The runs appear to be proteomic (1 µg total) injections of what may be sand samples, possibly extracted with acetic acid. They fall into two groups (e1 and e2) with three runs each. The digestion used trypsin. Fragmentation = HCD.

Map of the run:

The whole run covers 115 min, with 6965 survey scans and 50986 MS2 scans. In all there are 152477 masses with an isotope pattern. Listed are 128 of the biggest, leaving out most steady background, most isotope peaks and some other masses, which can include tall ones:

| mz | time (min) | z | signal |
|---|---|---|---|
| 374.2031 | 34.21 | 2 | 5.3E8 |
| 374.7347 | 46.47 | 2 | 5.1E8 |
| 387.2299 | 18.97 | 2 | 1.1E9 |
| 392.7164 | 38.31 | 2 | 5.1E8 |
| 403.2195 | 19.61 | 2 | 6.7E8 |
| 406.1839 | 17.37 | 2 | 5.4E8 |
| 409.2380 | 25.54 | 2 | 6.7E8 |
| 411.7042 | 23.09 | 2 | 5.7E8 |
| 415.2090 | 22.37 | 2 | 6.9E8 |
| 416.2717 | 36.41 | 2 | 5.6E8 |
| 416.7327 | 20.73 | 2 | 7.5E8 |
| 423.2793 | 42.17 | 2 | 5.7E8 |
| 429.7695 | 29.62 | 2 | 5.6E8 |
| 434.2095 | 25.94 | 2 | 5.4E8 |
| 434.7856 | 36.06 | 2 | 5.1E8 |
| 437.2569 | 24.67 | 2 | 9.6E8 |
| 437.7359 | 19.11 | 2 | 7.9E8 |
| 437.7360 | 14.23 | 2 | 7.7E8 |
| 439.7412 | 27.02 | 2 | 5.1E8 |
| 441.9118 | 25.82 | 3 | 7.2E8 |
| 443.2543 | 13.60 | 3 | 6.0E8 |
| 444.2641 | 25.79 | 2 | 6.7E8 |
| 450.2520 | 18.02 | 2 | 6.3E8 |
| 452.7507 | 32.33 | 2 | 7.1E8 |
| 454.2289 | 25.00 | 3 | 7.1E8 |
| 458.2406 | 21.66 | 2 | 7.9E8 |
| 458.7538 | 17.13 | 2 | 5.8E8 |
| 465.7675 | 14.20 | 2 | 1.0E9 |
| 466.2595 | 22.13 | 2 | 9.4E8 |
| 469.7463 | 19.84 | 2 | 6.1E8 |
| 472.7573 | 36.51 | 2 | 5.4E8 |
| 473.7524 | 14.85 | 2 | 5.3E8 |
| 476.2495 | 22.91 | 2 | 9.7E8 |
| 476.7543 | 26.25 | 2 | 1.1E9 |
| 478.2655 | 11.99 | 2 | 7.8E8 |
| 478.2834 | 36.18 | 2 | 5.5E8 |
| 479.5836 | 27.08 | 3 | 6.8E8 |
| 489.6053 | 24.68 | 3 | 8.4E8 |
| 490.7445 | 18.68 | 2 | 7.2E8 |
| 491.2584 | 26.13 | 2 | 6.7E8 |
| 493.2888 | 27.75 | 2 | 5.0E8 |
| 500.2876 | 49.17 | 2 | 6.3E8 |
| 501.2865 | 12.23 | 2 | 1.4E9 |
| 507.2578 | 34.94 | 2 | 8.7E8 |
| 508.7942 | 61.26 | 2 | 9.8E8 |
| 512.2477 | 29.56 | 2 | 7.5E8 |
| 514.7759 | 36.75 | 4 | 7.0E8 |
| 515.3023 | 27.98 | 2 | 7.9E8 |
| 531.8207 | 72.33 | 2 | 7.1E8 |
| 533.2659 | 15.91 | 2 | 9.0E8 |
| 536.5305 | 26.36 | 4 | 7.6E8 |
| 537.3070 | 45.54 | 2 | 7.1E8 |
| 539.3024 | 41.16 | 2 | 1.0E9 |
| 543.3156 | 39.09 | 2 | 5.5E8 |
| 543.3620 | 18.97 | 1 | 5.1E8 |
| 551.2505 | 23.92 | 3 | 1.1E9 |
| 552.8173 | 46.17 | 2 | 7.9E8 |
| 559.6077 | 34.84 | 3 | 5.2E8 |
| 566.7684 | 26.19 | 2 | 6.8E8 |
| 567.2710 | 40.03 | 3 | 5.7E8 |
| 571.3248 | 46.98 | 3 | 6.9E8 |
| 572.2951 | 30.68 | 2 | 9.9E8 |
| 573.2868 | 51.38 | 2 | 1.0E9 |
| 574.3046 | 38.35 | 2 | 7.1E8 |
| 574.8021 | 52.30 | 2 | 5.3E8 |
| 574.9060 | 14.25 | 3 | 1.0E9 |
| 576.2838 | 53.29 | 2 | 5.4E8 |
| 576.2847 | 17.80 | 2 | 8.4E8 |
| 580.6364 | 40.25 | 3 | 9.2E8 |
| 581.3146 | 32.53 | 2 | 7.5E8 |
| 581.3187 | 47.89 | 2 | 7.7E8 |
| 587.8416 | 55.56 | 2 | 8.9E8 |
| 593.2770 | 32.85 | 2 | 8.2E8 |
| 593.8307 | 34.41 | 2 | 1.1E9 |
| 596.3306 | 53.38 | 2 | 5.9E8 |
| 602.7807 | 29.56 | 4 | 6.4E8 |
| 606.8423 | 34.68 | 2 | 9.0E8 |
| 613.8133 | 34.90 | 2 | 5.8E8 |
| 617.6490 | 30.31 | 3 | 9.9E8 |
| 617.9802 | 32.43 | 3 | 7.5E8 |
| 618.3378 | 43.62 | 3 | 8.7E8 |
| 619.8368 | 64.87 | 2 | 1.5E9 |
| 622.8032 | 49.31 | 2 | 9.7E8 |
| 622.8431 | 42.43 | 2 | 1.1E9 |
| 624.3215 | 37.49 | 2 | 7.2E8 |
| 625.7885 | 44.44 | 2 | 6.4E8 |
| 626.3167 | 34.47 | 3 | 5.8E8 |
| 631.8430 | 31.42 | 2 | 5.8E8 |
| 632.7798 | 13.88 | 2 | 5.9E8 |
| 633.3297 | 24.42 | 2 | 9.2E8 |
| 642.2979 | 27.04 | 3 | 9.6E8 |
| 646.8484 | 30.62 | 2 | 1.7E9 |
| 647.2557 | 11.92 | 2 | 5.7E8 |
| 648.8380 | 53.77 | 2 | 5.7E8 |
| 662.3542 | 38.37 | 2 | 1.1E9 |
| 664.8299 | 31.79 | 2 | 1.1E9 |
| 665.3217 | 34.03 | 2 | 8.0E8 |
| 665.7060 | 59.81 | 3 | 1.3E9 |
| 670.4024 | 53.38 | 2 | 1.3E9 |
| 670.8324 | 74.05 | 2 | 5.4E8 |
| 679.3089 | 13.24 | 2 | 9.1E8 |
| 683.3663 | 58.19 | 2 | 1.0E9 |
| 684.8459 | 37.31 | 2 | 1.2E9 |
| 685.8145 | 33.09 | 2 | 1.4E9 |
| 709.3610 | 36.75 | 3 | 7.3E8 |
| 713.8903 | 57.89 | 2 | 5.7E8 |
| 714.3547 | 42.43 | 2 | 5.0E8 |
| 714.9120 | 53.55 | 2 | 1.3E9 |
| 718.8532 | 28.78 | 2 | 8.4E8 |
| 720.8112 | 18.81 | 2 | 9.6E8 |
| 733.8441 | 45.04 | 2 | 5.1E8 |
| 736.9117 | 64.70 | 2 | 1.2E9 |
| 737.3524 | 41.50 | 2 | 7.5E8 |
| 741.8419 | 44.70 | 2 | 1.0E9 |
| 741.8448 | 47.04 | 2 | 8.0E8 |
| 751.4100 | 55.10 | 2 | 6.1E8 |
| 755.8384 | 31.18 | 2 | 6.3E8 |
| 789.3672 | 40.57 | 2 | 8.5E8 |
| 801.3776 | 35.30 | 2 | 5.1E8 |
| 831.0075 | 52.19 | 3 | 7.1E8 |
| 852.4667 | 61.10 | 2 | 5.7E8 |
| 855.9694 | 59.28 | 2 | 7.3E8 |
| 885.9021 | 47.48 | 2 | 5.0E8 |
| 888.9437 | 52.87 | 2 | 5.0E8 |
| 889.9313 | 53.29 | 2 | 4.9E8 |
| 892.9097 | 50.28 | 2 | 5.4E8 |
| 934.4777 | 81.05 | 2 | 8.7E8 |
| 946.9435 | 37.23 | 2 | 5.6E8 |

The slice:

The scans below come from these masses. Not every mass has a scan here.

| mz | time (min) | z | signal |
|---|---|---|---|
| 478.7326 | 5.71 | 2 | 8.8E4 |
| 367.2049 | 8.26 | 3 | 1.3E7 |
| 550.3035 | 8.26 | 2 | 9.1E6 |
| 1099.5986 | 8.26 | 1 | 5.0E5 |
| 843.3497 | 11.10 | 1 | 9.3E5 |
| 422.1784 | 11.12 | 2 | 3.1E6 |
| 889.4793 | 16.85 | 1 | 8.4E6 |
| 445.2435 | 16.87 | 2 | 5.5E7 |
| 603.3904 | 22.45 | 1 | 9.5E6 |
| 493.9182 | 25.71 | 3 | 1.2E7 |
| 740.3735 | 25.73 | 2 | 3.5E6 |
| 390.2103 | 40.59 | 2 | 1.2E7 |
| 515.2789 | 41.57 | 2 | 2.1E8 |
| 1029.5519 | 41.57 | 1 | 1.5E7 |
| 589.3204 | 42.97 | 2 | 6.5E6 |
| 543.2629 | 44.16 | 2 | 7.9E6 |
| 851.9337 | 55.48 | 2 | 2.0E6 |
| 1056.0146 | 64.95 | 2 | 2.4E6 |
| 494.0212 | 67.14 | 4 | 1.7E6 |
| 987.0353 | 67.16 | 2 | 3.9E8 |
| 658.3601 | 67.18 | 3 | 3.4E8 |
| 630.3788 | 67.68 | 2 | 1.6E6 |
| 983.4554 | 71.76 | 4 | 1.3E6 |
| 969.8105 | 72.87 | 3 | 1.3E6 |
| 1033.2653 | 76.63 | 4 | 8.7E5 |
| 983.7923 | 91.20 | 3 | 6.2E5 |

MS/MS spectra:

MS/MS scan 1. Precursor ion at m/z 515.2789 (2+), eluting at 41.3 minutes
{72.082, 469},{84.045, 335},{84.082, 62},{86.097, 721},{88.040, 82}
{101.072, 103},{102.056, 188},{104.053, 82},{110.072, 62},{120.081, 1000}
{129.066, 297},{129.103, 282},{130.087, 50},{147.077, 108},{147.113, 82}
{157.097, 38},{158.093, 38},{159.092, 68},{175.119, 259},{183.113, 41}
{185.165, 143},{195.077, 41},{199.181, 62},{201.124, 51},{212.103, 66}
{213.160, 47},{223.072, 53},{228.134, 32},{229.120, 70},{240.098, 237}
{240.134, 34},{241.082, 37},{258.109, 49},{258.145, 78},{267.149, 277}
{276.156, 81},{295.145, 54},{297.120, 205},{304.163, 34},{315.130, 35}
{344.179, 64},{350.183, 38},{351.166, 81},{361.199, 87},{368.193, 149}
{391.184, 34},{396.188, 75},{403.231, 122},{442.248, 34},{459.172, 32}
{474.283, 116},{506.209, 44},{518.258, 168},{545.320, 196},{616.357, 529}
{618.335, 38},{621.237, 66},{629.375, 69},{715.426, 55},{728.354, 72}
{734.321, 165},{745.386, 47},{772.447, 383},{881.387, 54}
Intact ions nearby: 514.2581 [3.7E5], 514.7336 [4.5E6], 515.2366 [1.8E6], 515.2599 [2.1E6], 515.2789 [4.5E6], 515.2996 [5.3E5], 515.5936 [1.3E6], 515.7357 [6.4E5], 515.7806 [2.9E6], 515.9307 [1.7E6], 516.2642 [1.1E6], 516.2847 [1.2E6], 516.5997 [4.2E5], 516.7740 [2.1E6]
Best candidate: EQGVAALWR (99%)
Fragment matches: 72.082 [Imm-V]; 84.045 [Imm-E-H2O]; 86.097 [Imm-L/I]; 101.072 [Imm-Q]; 102.056 [a1]; 129.103 [internal GV-CO]; 157.097 [internal GV]; 158.093 [y1-NH3]; 159.092 [Imm-W]; 175.119 [y1]; 228.134 [internal GVA]; 240.098 [b2-H2O]; 241.082 [b2-NH3]; 258.109 [b2]; 297.120 [b3-H2O]; 315.130 [b3]; 361.199 [y2]; 396.188 [b4-H2O]; 442.248 [y8-NH3 2+]; 474.283 [y3]; 545.320 [y4]; 616.357 [y5]; 715.426 [y6]; 772.447 [y7]
Further peaks fit a co-eluting peptide: FFLDDDEK/2 at m/z 514.73, with 147.113 [y1]; 276.156 [y2]; 295.145 [b2]; 391.184 [y3]; 506.209 [y4]; 621.237 [y5]; 734.321 [y6]; 881.387 [y7]

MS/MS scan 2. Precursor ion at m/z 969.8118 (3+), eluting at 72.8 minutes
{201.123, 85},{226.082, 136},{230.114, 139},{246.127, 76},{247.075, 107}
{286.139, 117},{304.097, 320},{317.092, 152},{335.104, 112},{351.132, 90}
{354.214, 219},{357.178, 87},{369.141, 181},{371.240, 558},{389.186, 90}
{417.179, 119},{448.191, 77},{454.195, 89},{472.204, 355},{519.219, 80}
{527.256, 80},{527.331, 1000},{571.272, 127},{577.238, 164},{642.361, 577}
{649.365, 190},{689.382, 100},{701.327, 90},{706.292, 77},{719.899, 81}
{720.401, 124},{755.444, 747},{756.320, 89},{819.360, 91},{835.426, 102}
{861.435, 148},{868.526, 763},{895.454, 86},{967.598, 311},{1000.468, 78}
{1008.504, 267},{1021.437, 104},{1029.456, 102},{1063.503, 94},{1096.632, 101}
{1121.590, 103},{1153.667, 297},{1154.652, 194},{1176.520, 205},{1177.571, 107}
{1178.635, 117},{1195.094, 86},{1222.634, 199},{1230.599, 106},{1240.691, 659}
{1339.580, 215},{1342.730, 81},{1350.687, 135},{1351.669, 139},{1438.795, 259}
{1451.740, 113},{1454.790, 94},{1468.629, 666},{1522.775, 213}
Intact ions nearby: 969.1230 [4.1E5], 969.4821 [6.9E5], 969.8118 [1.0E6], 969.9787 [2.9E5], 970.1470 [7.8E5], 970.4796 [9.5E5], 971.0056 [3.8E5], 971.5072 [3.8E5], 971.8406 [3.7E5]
Best candidate: SSC[+57.0215]IAMLEHFYEPTSGEVLIDGVPVR isolated at M+1 (99%)
Fragment matches: 286.139 [internal PTS]; 317.092 [b3-H2O]; 335.104 [b3]; 354.214 [y3-NH3]; 371.240 [y3]; 448.191 [b4]; 472.204 [internal PTSGE]; 519.219 [b5]; 527.331 [y5]; 571.272 [internal PTSGEV]; 577.238 [internal EHFY]; 642.361 [y6]; 719.899 [y14 2+]; 720.401 [y14 2+ iso1]; 755.444 [y7]; 868.526 [y8]; 967.598 [y9]; 1029.456 [b9]; 1096.632 [y10]; 1153.667 [y11]; 1176.520 [b10]; 1240.691 [y12]; 1339.580 [b11]; 1438.795 [y14]; 1468.629 [b12]

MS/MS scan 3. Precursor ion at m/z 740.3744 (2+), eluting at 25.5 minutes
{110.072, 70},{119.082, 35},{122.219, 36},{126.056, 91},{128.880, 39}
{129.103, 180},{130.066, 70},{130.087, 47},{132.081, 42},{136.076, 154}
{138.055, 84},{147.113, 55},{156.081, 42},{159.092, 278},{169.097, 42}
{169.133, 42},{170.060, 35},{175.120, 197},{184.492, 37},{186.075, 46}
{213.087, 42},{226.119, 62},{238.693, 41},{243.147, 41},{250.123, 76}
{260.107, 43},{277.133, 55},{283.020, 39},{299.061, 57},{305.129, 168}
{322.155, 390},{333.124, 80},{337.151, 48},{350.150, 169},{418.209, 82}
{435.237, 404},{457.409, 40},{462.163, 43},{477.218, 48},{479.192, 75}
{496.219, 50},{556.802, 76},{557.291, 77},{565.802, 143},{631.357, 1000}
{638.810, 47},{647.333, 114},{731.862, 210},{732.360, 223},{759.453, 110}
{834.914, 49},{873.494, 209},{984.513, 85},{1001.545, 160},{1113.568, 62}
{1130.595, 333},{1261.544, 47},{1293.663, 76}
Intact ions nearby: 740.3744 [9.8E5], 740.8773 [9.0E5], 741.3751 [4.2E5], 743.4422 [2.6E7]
Best candidate: WYEQNKPVPYR (99%)
Fragment matches: 136.076 [Imm-Y]; 159.092 [Imm-W]; 175.120 [y1]; 243.147 [internal NK]; 322.155 [a2]; 350.150 [b2]; 418.209 [y3-NH3]; 435.237 [y3]; 479.192 [b3]; 556.802 [y9-H2O 2+]; 557.291 [y9-NH3 2+]; 565.802 [y9 2+]; 631.357 [y5]; 647.333 [y10 2+]; 731.862 [precursor-NH3 2+]; 732.360 [precursor-NH3 2+ iso1]; 759.453 [y6]; 873.494 [y7]; 1001.545 [y8]; 1113.568 [y9-NH3]; 1130.595 [y9]; 1293.663 [y10]

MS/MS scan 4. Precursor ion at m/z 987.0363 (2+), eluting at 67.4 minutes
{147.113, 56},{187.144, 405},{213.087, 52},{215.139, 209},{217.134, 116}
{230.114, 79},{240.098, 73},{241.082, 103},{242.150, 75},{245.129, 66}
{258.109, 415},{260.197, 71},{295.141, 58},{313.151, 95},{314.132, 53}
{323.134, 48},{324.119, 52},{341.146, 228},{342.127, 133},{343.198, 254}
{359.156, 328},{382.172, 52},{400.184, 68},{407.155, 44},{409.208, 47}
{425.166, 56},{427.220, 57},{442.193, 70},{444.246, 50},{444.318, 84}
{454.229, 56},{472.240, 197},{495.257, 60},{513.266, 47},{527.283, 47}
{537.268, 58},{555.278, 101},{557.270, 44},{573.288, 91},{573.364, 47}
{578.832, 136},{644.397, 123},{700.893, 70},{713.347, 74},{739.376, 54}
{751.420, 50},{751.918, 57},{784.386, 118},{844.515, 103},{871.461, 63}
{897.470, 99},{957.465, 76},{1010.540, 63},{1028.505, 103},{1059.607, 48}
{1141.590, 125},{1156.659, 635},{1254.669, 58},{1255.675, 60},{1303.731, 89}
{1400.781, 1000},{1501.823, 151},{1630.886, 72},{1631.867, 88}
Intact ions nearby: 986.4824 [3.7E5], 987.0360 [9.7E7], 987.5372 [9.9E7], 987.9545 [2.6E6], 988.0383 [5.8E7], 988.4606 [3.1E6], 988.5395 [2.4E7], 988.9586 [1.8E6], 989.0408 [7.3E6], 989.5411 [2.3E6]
Best candidate: TIQETPFPSQSIAEALIK (99%)
Fragment matches: 147.113 [y1]; 187.144 [a2]; 215.139 [b2]; 217.134 [internal PF-CO]; 230.114 [internal QE-CO]; 240.098 [internal QE-H2O]; 242.150 [internal IQ]; 245.129 [internal PF]; 258.109 [internal QE]; 260.197 [y2]; 295.141 [internal PSQ-H2O]; 313.151 [internal PSQ]; 341.146 [internal QET-H2O]; 343.198 [b3]; 359.156 [internal QET]; 400.184 [internal PSQS]; 444.246 [a4]; 444.318 [y4]; 454.229 [b4-H2O]; 472.240 [b4]; 513.266 [internal PSQSI]; 555.278 [b5-H2O]; 557.270 [internal PFPSQ]; 573.288 [b5]; 573.364 [y5]; 578.832 [y11 2+]; 644.397 [y6]; 700.893 [y13 2+]; 751.420 [y14 2+]; 751.918 [y14 2+ iso1]; 844.515 [y8]; 871.461 [y16-NH3 2+]; 1059.607 [y10]; 1156.659 [y11]; 1303.731 [y12]; 1400.781 [y13]; 1501.823 [y14]

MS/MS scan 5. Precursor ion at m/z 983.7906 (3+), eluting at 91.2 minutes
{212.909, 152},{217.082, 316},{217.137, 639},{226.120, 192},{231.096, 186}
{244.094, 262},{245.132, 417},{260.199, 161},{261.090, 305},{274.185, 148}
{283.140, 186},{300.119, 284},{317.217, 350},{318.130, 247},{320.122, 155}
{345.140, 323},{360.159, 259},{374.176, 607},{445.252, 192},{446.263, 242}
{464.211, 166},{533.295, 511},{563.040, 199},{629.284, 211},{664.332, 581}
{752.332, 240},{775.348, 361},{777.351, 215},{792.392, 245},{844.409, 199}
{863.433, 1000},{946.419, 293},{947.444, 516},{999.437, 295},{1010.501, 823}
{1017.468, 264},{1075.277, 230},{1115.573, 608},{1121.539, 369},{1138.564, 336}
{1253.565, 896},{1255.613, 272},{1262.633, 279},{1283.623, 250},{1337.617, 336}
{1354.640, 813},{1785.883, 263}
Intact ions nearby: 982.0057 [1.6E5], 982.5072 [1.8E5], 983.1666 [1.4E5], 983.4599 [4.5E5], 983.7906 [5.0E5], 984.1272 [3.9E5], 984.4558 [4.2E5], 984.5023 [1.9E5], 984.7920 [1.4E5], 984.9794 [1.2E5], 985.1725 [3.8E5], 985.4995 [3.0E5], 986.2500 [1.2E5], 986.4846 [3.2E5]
Best candidate: none found

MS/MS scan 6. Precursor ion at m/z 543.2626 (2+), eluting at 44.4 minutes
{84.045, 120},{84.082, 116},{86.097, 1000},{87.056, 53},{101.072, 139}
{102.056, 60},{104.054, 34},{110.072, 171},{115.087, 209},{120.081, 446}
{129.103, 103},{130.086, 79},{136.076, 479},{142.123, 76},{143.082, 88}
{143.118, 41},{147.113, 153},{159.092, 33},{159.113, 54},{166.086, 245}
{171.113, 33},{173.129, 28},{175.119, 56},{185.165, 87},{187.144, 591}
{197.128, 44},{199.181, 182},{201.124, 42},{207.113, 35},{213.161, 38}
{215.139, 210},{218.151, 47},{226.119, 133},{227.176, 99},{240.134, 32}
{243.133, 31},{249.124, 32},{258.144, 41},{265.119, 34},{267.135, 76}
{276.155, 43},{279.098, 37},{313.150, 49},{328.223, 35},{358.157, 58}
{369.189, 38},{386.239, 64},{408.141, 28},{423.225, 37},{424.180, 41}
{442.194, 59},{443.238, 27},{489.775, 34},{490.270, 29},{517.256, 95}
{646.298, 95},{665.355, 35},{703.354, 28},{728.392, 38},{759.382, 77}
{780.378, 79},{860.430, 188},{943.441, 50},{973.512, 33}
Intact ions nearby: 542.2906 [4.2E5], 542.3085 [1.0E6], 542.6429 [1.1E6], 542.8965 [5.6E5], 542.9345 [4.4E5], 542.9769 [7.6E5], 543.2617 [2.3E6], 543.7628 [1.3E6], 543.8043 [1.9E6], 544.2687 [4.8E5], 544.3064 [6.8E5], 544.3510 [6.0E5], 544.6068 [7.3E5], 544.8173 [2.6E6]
Best candidate: AAYDELFEK (99%)
Fragment matches: 84.045 [Imm-E-H2O]; 84.082 [Imm-K-NH3]; 86.097 [Imm-L/I]; 102.056 [Imm-E]; 115.087 [a2]; 120.081 [Imm-F]; 129.103 [y1-H2O]; 130.086 [y1-NH3]; 136.076 [Imm-Y]; 143.082 [b2]; 147.113 [y1]; 258.144 [y2-H2O]; 276.155 [y2]; 408.141 [internal YDE]; 423.225 [y3]; 665.355 [y5]; 780.378 [y6]; 943.441 [y7]
Further peaks fit a co-eluting peptide: ILTLEMPNR/2 at m/z 543.80, with 175.119 [y1]; 227.176 [b2]; 328.223 [b3]; 517.256 [y4]; 646.298 [y5]; 759.382 [y6]; 860.430 [y7]; 973.512 [y8]

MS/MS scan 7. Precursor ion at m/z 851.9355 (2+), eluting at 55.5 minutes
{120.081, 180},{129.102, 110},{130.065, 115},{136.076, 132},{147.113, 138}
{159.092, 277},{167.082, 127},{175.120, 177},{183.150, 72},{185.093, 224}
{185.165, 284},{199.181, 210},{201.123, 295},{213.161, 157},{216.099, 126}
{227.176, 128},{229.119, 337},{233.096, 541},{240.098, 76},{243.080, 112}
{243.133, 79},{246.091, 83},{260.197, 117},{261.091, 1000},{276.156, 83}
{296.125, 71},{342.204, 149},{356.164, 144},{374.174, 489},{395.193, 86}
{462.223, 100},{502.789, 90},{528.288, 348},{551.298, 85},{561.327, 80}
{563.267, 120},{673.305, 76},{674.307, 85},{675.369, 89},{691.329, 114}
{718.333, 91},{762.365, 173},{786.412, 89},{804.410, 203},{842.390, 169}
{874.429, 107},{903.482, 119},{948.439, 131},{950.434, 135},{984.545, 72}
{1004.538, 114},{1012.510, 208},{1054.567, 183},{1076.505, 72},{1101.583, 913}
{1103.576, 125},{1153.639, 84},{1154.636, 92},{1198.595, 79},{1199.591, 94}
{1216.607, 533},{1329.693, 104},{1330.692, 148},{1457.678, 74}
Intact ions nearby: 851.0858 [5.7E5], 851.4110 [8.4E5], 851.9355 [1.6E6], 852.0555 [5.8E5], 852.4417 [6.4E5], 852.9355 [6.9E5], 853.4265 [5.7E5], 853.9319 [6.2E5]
Best candidate: EMLIDPTVENSVDLK (99%)
Fragment matches: 129.102 [y1-H2O]; 147.113 [y1]; 199.181 [internal LI-CO]; 201.123 [internal TV]; 227.176 [internal LI]; 229.119 [internal ID]; 233.096 [a2]; 243.080 [b2-H2O]; 260.197 [y2]; 261.091 [b2]; 342.204 [internal LID]; 356.164 [b3-H2O]; 374.174 [b3]; 551.298 [y10 2+]; 561.327 [y5]; 675.369 [y6]; 804.410 [y7]; 903.482 [y8]; 1101.583 [y10]; 1198.595 [y11-H2O]; 1199.591 [y11-NH3]; 1216.607 [y11]; 1329.693 [y12]; 1330.692 [y12 iso1]

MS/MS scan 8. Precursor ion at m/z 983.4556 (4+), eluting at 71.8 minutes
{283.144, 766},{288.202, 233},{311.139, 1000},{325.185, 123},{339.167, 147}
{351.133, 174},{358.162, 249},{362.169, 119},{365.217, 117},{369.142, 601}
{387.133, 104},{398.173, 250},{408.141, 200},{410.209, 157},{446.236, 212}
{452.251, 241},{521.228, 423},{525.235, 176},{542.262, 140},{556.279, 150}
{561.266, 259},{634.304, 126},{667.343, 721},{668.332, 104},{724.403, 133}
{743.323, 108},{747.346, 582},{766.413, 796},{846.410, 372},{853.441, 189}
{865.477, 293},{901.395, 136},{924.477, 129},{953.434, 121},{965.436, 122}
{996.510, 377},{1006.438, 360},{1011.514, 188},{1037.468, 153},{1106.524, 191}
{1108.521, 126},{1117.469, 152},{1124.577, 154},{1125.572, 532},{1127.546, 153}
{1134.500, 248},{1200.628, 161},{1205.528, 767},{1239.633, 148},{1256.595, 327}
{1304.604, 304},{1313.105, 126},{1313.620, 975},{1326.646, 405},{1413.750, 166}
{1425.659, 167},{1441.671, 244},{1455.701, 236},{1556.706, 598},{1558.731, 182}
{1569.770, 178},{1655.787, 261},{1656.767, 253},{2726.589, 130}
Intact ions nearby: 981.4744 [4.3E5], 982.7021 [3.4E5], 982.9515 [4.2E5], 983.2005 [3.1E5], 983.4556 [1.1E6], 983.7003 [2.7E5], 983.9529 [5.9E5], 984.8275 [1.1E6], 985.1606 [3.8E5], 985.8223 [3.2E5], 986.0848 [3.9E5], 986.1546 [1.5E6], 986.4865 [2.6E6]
Best candidate: IDEYIQEYEFTSEHPTPSESQLVAQC[+57.0215]VWDEAAR isolated at M+3 (90%)
Fragment matches: 358.162 [b3]; 408.141 [internal DEY]; 446.236 [y4]; 521.228 [b4]; 561.266 [y5]; 634.304 [b5]; 747.346 [y6]; 846.410 [y7]; 1006.438 [y8]; 1117.469 [y9-NH3]; 1134.500 [y9]; 1205.528 [y10]; 1304.604 [y11]

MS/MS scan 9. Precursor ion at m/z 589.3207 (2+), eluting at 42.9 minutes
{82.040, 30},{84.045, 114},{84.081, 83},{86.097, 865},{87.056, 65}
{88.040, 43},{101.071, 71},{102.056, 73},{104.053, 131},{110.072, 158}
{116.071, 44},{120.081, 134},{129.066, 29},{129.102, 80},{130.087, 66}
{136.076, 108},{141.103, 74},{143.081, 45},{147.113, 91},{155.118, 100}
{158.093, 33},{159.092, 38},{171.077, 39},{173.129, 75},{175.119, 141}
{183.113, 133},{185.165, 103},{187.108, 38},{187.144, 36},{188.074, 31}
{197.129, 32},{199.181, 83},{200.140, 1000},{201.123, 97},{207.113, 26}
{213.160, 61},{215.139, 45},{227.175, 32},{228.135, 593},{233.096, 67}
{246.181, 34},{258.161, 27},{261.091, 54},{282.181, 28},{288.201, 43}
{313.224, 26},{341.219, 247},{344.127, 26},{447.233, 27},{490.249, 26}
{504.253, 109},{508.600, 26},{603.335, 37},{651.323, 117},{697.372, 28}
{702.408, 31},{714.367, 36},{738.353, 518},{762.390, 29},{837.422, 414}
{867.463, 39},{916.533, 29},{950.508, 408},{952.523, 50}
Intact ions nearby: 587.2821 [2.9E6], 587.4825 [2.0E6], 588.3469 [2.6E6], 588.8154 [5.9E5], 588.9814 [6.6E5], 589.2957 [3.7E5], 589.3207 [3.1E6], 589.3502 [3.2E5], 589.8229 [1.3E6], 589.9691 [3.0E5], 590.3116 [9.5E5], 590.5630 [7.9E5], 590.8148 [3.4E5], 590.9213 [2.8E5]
Best candidate: NILVSFGSNAR (99%)
Fragment matches: 86.097 [Imm-L/I]; 87.056 [a1]; 120.081 [Imm-F]; 158.093 [y1-NH3]; 175.119 [y1]; 185.165 [internal LV-CO]; 187.108 [internal VS]; 199.181 [internal IL-CO]; 200.140 [a2]; 213.160 [internal LV]; 227.175 [internal IL]; 228.135 [b2]; 313.224 [a3]; 341.219 [b3]; 447.233 [y4]; 504.253 [y5]; 651.323 [y6]; 738.353 [y7]; 837.422 [y8]; 950.508 [y9]

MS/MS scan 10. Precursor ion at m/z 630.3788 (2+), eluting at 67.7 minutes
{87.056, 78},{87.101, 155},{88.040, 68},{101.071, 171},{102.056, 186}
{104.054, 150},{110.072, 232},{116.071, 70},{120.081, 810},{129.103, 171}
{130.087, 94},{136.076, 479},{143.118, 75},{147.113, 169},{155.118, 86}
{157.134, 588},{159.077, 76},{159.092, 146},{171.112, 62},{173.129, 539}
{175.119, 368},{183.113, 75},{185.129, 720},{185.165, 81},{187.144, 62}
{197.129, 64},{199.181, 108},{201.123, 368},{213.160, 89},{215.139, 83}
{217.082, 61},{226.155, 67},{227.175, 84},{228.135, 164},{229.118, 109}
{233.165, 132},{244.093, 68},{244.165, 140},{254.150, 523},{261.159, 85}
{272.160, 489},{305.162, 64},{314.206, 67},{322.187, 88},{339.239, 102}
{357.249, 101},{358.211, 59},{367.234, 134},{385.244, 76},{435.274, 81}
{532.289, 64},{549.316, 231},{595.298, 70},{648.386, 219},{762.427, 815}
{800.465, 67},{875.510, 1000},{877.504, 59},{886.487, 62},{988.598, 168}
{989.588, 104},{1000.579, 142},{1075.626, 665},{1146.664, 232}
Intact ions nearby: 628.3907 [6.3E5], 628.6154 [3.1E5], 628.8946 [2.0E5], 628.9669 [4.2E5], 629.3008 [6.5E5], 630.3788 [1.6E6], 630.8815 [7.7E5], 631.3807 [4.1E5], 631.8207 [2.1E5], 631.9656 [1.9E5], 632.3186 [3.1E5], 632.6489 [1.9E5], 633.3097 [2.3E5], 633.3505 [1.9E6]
Best candidate: IASILNVNIFR (80%); alternatively IASILNVNLFR (20%)
Fragment matches (first sequence): 87.056 [Imm-N]; 120.081 [Imm-F]; 157.134 [a2]; 159.077 [internal AS]; 173.129 [internal SI-CO]; 175.119 [y1]; 183.113 [internal SI-H2O]; 185.129 [b2]; 199.181 [internal IL-CO]; 201.123 [internal SI]; 227.175 [internal IL]; 228.135 [internal LN]; 233.165 [internal IF-CO]; 244.165 [a3]; 254.150 [b3-H2O]; 261.159 [internal IF]; 272.160 [b3]; 305.162 [y2-NH3]; 314.206 [internal SIL]; 322.187 [y2]; 357.249 [a4]; 367.234 [b4-H2O]; 385.244 [b4]; 435.274 [y3]; 532.289 [y4-NH3]; 549.316 [y4]; 648.386 [y5]; 762.427 [y6]; 875.510 [y7]; 988.598 [y8]; 1075.626 [y9]; 1146.664 [y10]

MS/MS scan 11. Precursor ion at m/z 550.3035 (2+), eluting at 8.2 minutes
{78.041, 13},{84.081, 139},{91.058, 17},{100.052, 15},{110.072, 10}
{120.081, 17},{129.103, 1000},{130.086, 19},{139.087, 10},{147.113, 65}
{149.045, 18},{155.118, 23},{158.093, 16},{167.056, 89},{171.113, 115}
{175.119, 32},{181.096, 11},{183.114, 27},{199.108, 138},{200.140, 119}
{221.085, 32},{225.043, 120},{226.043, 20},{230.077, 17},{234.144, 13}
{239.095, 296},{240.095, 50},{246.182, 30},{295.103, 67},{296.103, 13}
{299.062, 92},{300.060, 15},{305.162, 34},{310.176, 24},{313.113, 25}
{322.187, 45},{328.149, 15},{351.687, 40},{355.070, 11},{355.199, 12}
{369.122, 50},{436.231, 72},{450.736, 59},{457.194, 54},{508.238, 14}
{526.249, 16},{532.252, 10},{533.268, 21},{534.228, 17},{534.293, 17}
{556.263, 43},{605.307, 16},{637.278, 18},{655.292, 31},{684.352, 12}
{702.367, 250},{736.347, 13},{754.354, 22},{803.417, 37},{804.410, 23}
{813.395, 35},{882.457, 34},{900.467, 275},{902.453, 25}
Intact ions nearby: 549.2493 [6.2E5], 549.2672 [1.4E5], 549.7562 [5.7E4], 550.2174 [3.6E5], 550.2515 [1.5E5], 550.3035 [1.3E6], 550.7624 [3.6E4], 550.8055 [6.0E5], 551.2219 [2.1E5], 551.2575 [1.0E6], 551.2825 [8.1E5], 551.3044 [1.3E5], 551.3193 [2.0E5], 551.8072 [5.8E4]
Best candidate: AKPTPTEEVK (99%)
Fragment matches: 84.081 [Imm-K-NH3]; 129.103 [y1-H2O]; 130.086 [y1-NH3]; 147.113 [y1]; 183.114 [b2-NH3]; 200.140 [b2]; 246.182 [y2]; 328.149 [internal PTE]; 351.687 [y6 2+]; 450.736 [y8 2+]; 457.194 [internal PTEE]; 526.249 [internal PTPTE]; 556.263 [internal PTEEV]; 605.307 [y5]; 655.292 [internal PTPTEE]; 684.352 [y6-H2O]; 702.367 [y6]; 803.417 [y7]; 882.457 [y8-H2O]; 900.467 [y8]

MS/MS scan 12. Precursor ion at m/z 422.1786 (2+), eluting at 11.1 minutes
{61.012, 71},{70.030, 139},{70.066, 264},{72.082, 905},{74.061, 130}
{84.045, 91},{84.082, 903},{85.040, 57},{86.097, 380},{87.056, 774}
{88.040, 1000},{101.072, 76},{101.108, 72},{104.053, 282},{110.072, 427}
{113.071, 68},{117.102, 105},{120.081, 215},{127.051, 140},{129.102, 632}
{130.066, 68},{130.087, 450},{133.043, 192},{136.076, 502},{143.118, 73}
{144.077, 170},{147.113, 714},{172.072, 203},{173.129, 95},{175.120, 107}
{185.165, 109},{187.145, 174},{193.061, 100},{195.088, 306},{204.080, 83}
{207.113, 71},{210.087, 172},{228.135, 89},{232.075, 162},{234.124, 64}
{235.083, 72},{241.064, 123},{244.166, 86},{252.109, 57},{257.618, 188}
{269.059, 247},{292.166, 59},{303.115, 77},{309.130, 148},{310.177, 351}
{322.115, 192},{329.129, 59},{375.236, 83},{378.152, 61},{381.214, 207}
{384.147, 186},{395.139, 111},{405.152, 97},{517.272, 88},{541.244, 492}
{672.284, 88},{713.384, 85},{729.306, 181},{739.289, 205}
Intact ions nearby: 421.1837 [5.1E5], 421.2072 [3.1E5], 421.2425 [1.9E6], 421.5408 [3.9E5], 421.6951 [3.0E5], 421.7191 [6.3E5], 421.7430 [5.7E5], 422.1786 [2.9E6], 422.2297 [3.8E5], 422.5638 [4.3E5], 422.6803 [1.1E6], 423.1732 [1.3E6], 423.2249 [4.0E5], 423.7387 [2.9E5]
Best candidate: NGMC[+57.0215]AYK (99%)
Fragment matches: 84.082 [Imm-K-NH3]; 87.056 [a1]; 101.108 [Imm-K]; 104.053 [Imm-M]; 129.102 [y1-H2O]; 130.087 [y1-NH3]; 133.043 [Imm-C(cam)]; 136.076 [Imm-Y]; 144.077 [a2]; 147.113 [y1]; 172.072 [b2]; 292.166 [y2-H2O]; 303.115 [b3]; 310.177 [y2]; 381.214 [y3]; 395.139 [internal C[+57.0215]AY]; 541.244 [y4]; 672.284 [y5]; 729.306 [y6]

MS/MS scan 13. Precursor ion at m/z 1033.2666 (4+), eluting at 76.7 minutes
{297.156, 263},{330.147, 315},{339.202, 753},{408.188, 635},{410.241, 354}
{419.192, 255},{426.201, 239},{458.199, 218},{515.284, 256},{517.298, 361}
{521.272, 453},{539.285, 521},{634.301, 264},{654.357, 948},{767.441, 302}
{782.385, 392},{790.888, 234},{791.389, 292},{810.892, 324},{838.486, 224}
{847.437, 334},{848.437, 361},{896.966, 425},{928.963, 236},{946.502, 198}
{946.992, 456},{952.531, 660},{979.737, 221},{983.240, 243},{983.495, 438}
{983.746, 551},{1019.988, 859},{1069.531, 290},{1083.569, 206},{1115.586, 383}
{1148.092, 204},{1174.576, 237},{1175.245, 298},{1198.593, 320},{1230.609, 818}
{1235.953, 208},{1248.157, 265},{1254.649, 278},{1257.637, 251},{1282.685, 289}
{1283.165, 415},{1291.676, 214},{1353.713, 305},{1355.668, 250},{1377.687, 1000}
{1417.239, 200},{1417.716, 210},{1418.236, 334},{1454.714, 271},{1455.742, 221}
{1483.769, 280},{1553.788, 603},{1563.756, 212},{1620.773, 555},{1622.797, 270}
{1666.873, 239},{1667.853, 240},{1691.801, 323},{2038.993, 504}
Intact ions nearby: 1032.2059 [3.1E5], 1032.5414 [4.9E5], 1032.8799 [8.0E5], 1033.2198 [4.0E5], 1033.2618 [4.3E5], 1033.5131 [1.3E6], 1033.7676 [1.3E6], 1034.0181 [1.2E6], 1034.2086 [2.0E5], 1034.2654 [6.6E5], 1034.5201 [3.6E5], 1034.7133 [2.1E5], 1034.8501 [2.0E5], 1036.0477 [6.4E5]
Best candidate: EAPQLAEGNVIEQTHYIVVPSYAGWFDYNAIHQIEK (90%)
Fragment matches: 297.156 [internal APQ]; 339.202 [internal PQL]; 408.188 [b4-H2O]; 410.241 [internal APQL]; 419.192 [internal PSYA]; 426.201 [b4]; 517.298 [y4]; 521.272 [b5-H2O]; 539.285 [b5]; 654.357 [y5]; 767.441 [y6]; 782.385 [y12 2+]; 810.892 [y13 2+]; 838.486 [y7]; 952.531 [y8]; 983.240 [y34 4+]; 983.495 [y34 4+ iso1]; 983.746 [y34 4+ iso2]; 1019.988 [y17 2+]; 1069.531 [y18 2+]; 1115.586 [y9]; 1230.609 [y10]; 1377.687 [y11]; 1563.756 [y12]; 1620.773 [y13]; 1667.853 [y28 2+]; 1691.801 [y14]; 2038.993 [y17]

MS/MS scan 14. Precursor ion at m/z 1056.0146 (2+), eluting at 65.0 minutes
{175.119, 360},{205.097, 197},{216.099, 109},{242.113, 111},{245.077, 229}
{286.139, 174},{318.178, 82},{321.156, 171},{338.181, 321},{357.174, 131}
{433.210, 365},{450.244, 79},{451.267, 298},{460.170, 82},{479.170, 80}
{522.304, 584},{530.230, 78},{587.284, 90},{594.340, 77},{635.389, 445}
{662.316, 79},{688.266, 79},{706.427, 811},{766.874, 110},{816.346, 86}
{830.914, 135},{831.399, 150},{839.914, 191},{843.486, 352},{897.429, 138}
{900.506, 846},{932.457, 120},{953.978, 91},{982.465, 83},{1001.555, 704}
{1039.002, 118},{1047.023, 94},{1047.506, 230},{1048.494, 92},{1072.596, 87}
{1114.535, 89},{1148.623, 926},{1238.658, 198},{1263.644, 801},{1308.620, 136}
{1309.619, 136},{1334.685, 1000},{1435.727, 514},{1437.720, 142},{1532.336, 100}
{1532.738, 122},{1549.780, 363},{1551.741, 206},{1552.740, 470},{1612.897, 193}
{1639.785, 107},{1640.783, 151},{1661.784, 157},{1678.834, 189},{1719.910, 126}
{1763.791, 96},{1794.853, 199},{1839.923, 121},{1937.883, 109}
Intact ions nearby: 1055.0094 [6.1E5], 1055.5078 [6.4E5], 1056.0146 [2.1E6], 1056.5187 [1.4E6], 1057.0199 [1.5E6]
Best candidate: FGLDENTADFTGHALALYR (99%)
Fragment matches: 175.119 [y1]; 205.097 [b2]; 216.099 [internal NT]; 245.077 [internal DE]; 286.139 [internal GLD]; 318.178 [b3]; 321.156 [y2-NH3]; 338.181 [y2]; 433.210 [b4]; 451.267 [y3]; 460.170 [internal DENT]; 522.304 [y4]; 635.389 [y5]; 706.427 [y6]; 766.874 [y14-NH3 2+]; 830.914 [y15-H2O 2+]; 831.399 [y15-NH3 2+]; 839.914 [y15 2+]; 843.486 [y7]; 897.429 [y16 2+]; 900.506 [y8]; 953.978 [y17 2+]; 1001.555 [y9]; 1047.506 [precursor-NH3 2+]; 1148.623 [y10]; 1263.644 [y11]; 1334.685 [y12]; 1435.727 [y13]; 1532.738 [y14-NH3]; 1549.780 [y14]; 1661.784 [y15-NH3]; 1678.834 [y15]

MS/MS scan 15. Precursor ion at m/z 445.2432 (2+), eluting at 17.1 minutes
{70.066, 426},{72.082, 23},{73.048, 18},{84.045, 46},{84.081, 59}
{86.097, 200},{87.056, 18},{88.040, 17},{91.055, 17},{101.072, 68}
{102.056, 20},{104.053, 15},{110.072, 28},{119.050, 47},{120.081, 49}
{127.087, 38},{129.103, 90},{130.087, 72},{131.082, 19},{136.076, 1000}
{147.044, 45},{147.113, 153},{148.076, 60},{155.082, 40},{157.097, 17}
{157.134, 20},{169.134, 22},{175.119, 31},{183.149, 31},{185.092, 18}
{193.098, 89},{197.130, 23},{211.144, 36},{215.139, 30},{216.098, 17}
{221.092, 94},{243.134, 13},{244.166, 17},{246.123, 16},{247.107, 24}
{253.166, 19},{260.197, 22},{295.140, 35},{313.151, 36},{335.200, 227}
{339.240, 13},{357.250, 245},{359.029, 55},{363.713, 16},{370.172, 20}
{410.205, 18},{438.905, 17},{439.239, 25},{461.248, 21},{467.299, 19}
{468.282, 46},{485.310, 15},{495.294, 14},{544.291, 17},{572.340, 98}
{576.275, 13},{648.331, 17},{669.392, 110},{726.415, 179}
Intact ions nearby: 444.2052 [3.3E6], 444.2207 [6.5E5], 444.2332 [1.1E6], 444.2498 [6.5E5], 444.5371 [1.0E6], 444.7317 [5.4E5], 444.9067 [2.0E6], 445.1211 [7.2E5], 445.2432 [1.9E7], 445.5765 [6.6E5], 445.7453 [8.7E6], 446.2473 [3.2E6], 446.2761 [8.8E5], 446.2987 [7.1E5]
Best candidate: YGPSQPLK (99%)
Fragment matches: 70.066 [Imm-P]; 84.045 [Imm-Q-NH3]; 84.081 [Imm-K-NH3]; 86.097 [Imm-L/I]; 101.072 [Imm-Q]; 127.087 [internal GP-CO]; 129.103 [y1-H2O]; 130.087 [y1-NH3]; 136.076 [Imm-Y]; 147.113 [y1]; 155.082 [internal GP]; 157.097 [internal PS-CO]; 183.149 [internal PL-CO]; 185.092 [internal PS]; 193.098 [a2]; 211.144 [internal PL]; 216.098 [internal SQ]; 221.092 [b2]; 260.197 [y2]; 295.140 [internal PSQ-H2O]; 313.151 [internal PSQ]; 335.200 [y6 2+]; 339.240 [y3-H2O]; 357.250 [y3]; 363.713 [y7 2+]; 370.172 [internal GPSQ]; 410.205 [internal PSQP]; 467.299 [y4-H2O]; 468.282 [y4-NH3]; 485.310 [y4]; 572.340 [y5]; 669.392 [y6]; 726.415 [y7]

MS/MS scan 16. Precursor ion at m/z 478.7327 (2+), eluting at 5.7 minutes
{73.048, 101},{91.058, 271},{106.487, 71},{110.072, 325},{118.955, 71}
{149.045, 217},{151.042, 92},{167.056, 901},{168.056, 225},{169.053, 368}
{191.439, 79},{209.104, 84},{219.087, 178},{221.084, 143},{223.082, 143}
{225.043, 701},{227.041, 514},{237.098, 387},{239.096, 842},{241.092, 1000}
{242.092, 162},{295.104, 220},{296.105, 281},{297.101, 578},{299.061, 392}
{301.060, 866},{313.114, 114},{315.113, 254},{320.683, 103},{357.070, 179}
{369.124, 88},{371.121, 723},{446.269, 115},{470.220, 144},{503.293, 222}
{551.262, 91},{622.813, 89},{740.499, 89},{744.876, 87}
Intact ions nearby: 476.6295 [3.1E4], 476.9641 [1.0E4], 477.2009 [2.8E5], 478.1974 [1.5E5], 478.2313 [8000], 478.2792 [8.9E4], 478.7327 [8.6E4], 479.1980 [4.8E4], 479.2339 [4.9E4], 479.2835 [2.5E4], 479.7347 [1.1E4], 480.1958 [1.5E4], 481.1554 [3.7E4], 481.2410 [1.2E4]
Best candidate: SDNHGTVAR (90%)
Fragment matches: 110.072 [Imm-H]; 320.683 [y6 2+]; 446.269 [y4]; 470.220 [precursor-NH3 2+]; 503.293 [y5]

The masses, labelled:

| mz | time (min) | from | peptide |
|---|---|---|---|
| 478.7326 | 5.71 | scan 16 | SDNHGTVAR |
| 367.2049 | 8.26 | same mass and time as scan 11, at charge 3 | AKPTPTEEVK |
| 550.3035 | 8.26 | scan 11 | AKPTPTEEVK |
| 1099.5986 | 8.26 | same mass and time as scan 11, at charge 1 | AKPTPTEEVK |
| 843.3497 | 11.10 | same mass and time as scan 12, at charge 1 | NGMC[+57.0215]AYK |
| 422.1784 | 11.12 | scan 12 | NGMC[+57.0215]AYK |
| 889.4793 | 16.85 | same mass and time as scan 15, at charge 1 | YGPSQPLK |
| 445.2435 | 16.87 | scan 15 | YGPSQPLK |
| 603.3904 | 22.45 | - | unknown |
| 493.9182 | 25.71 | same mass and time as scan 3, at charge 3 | WYEQNKPVPYR |
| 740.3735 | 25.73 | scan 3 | WYEQNKPVPYR |
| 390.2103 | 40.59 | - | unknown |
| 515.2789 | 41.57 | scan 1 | EQGVAALWR |
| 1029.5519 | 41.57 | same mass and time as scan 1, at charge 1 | EQGVAALWR |
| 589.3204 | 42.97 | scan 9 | NILVSFGSNAR |
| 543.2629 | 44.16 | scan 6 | AAYDELFEK |
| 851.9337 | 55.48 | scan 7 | EMLIDPTVENSVDLK |
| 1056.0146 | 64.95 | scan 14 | FGLDENTADFTGHALALYR |
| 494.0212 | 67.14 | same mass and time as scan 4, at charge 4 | TIQETPFPSQSIAEALIK |
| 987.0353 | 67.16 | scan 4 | TIQETPFPSQSIAEALIK |
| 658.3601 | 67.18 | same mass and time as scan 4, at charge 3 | TIQETPFPSQSIAEALIK |
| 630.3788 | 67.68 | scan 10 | IASILNVNIFR (I or L uncertain) |
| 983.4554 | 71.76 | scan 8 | IDEYIQEYEFTSEHPTPSESQLVAQC[+57.0215]VWDEAAR isolated at M+3 |
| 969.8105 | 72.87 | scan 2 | SSC[+57.0215]IAMLEHFYEPTSGEVLIDGVPVR isolated at M+1 |
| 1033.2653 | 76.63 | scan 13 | EAPQLAEGNVIEQTHYIVVPSYAGWFDYNAIHQIEK |
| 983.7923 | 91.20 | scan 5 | unknown |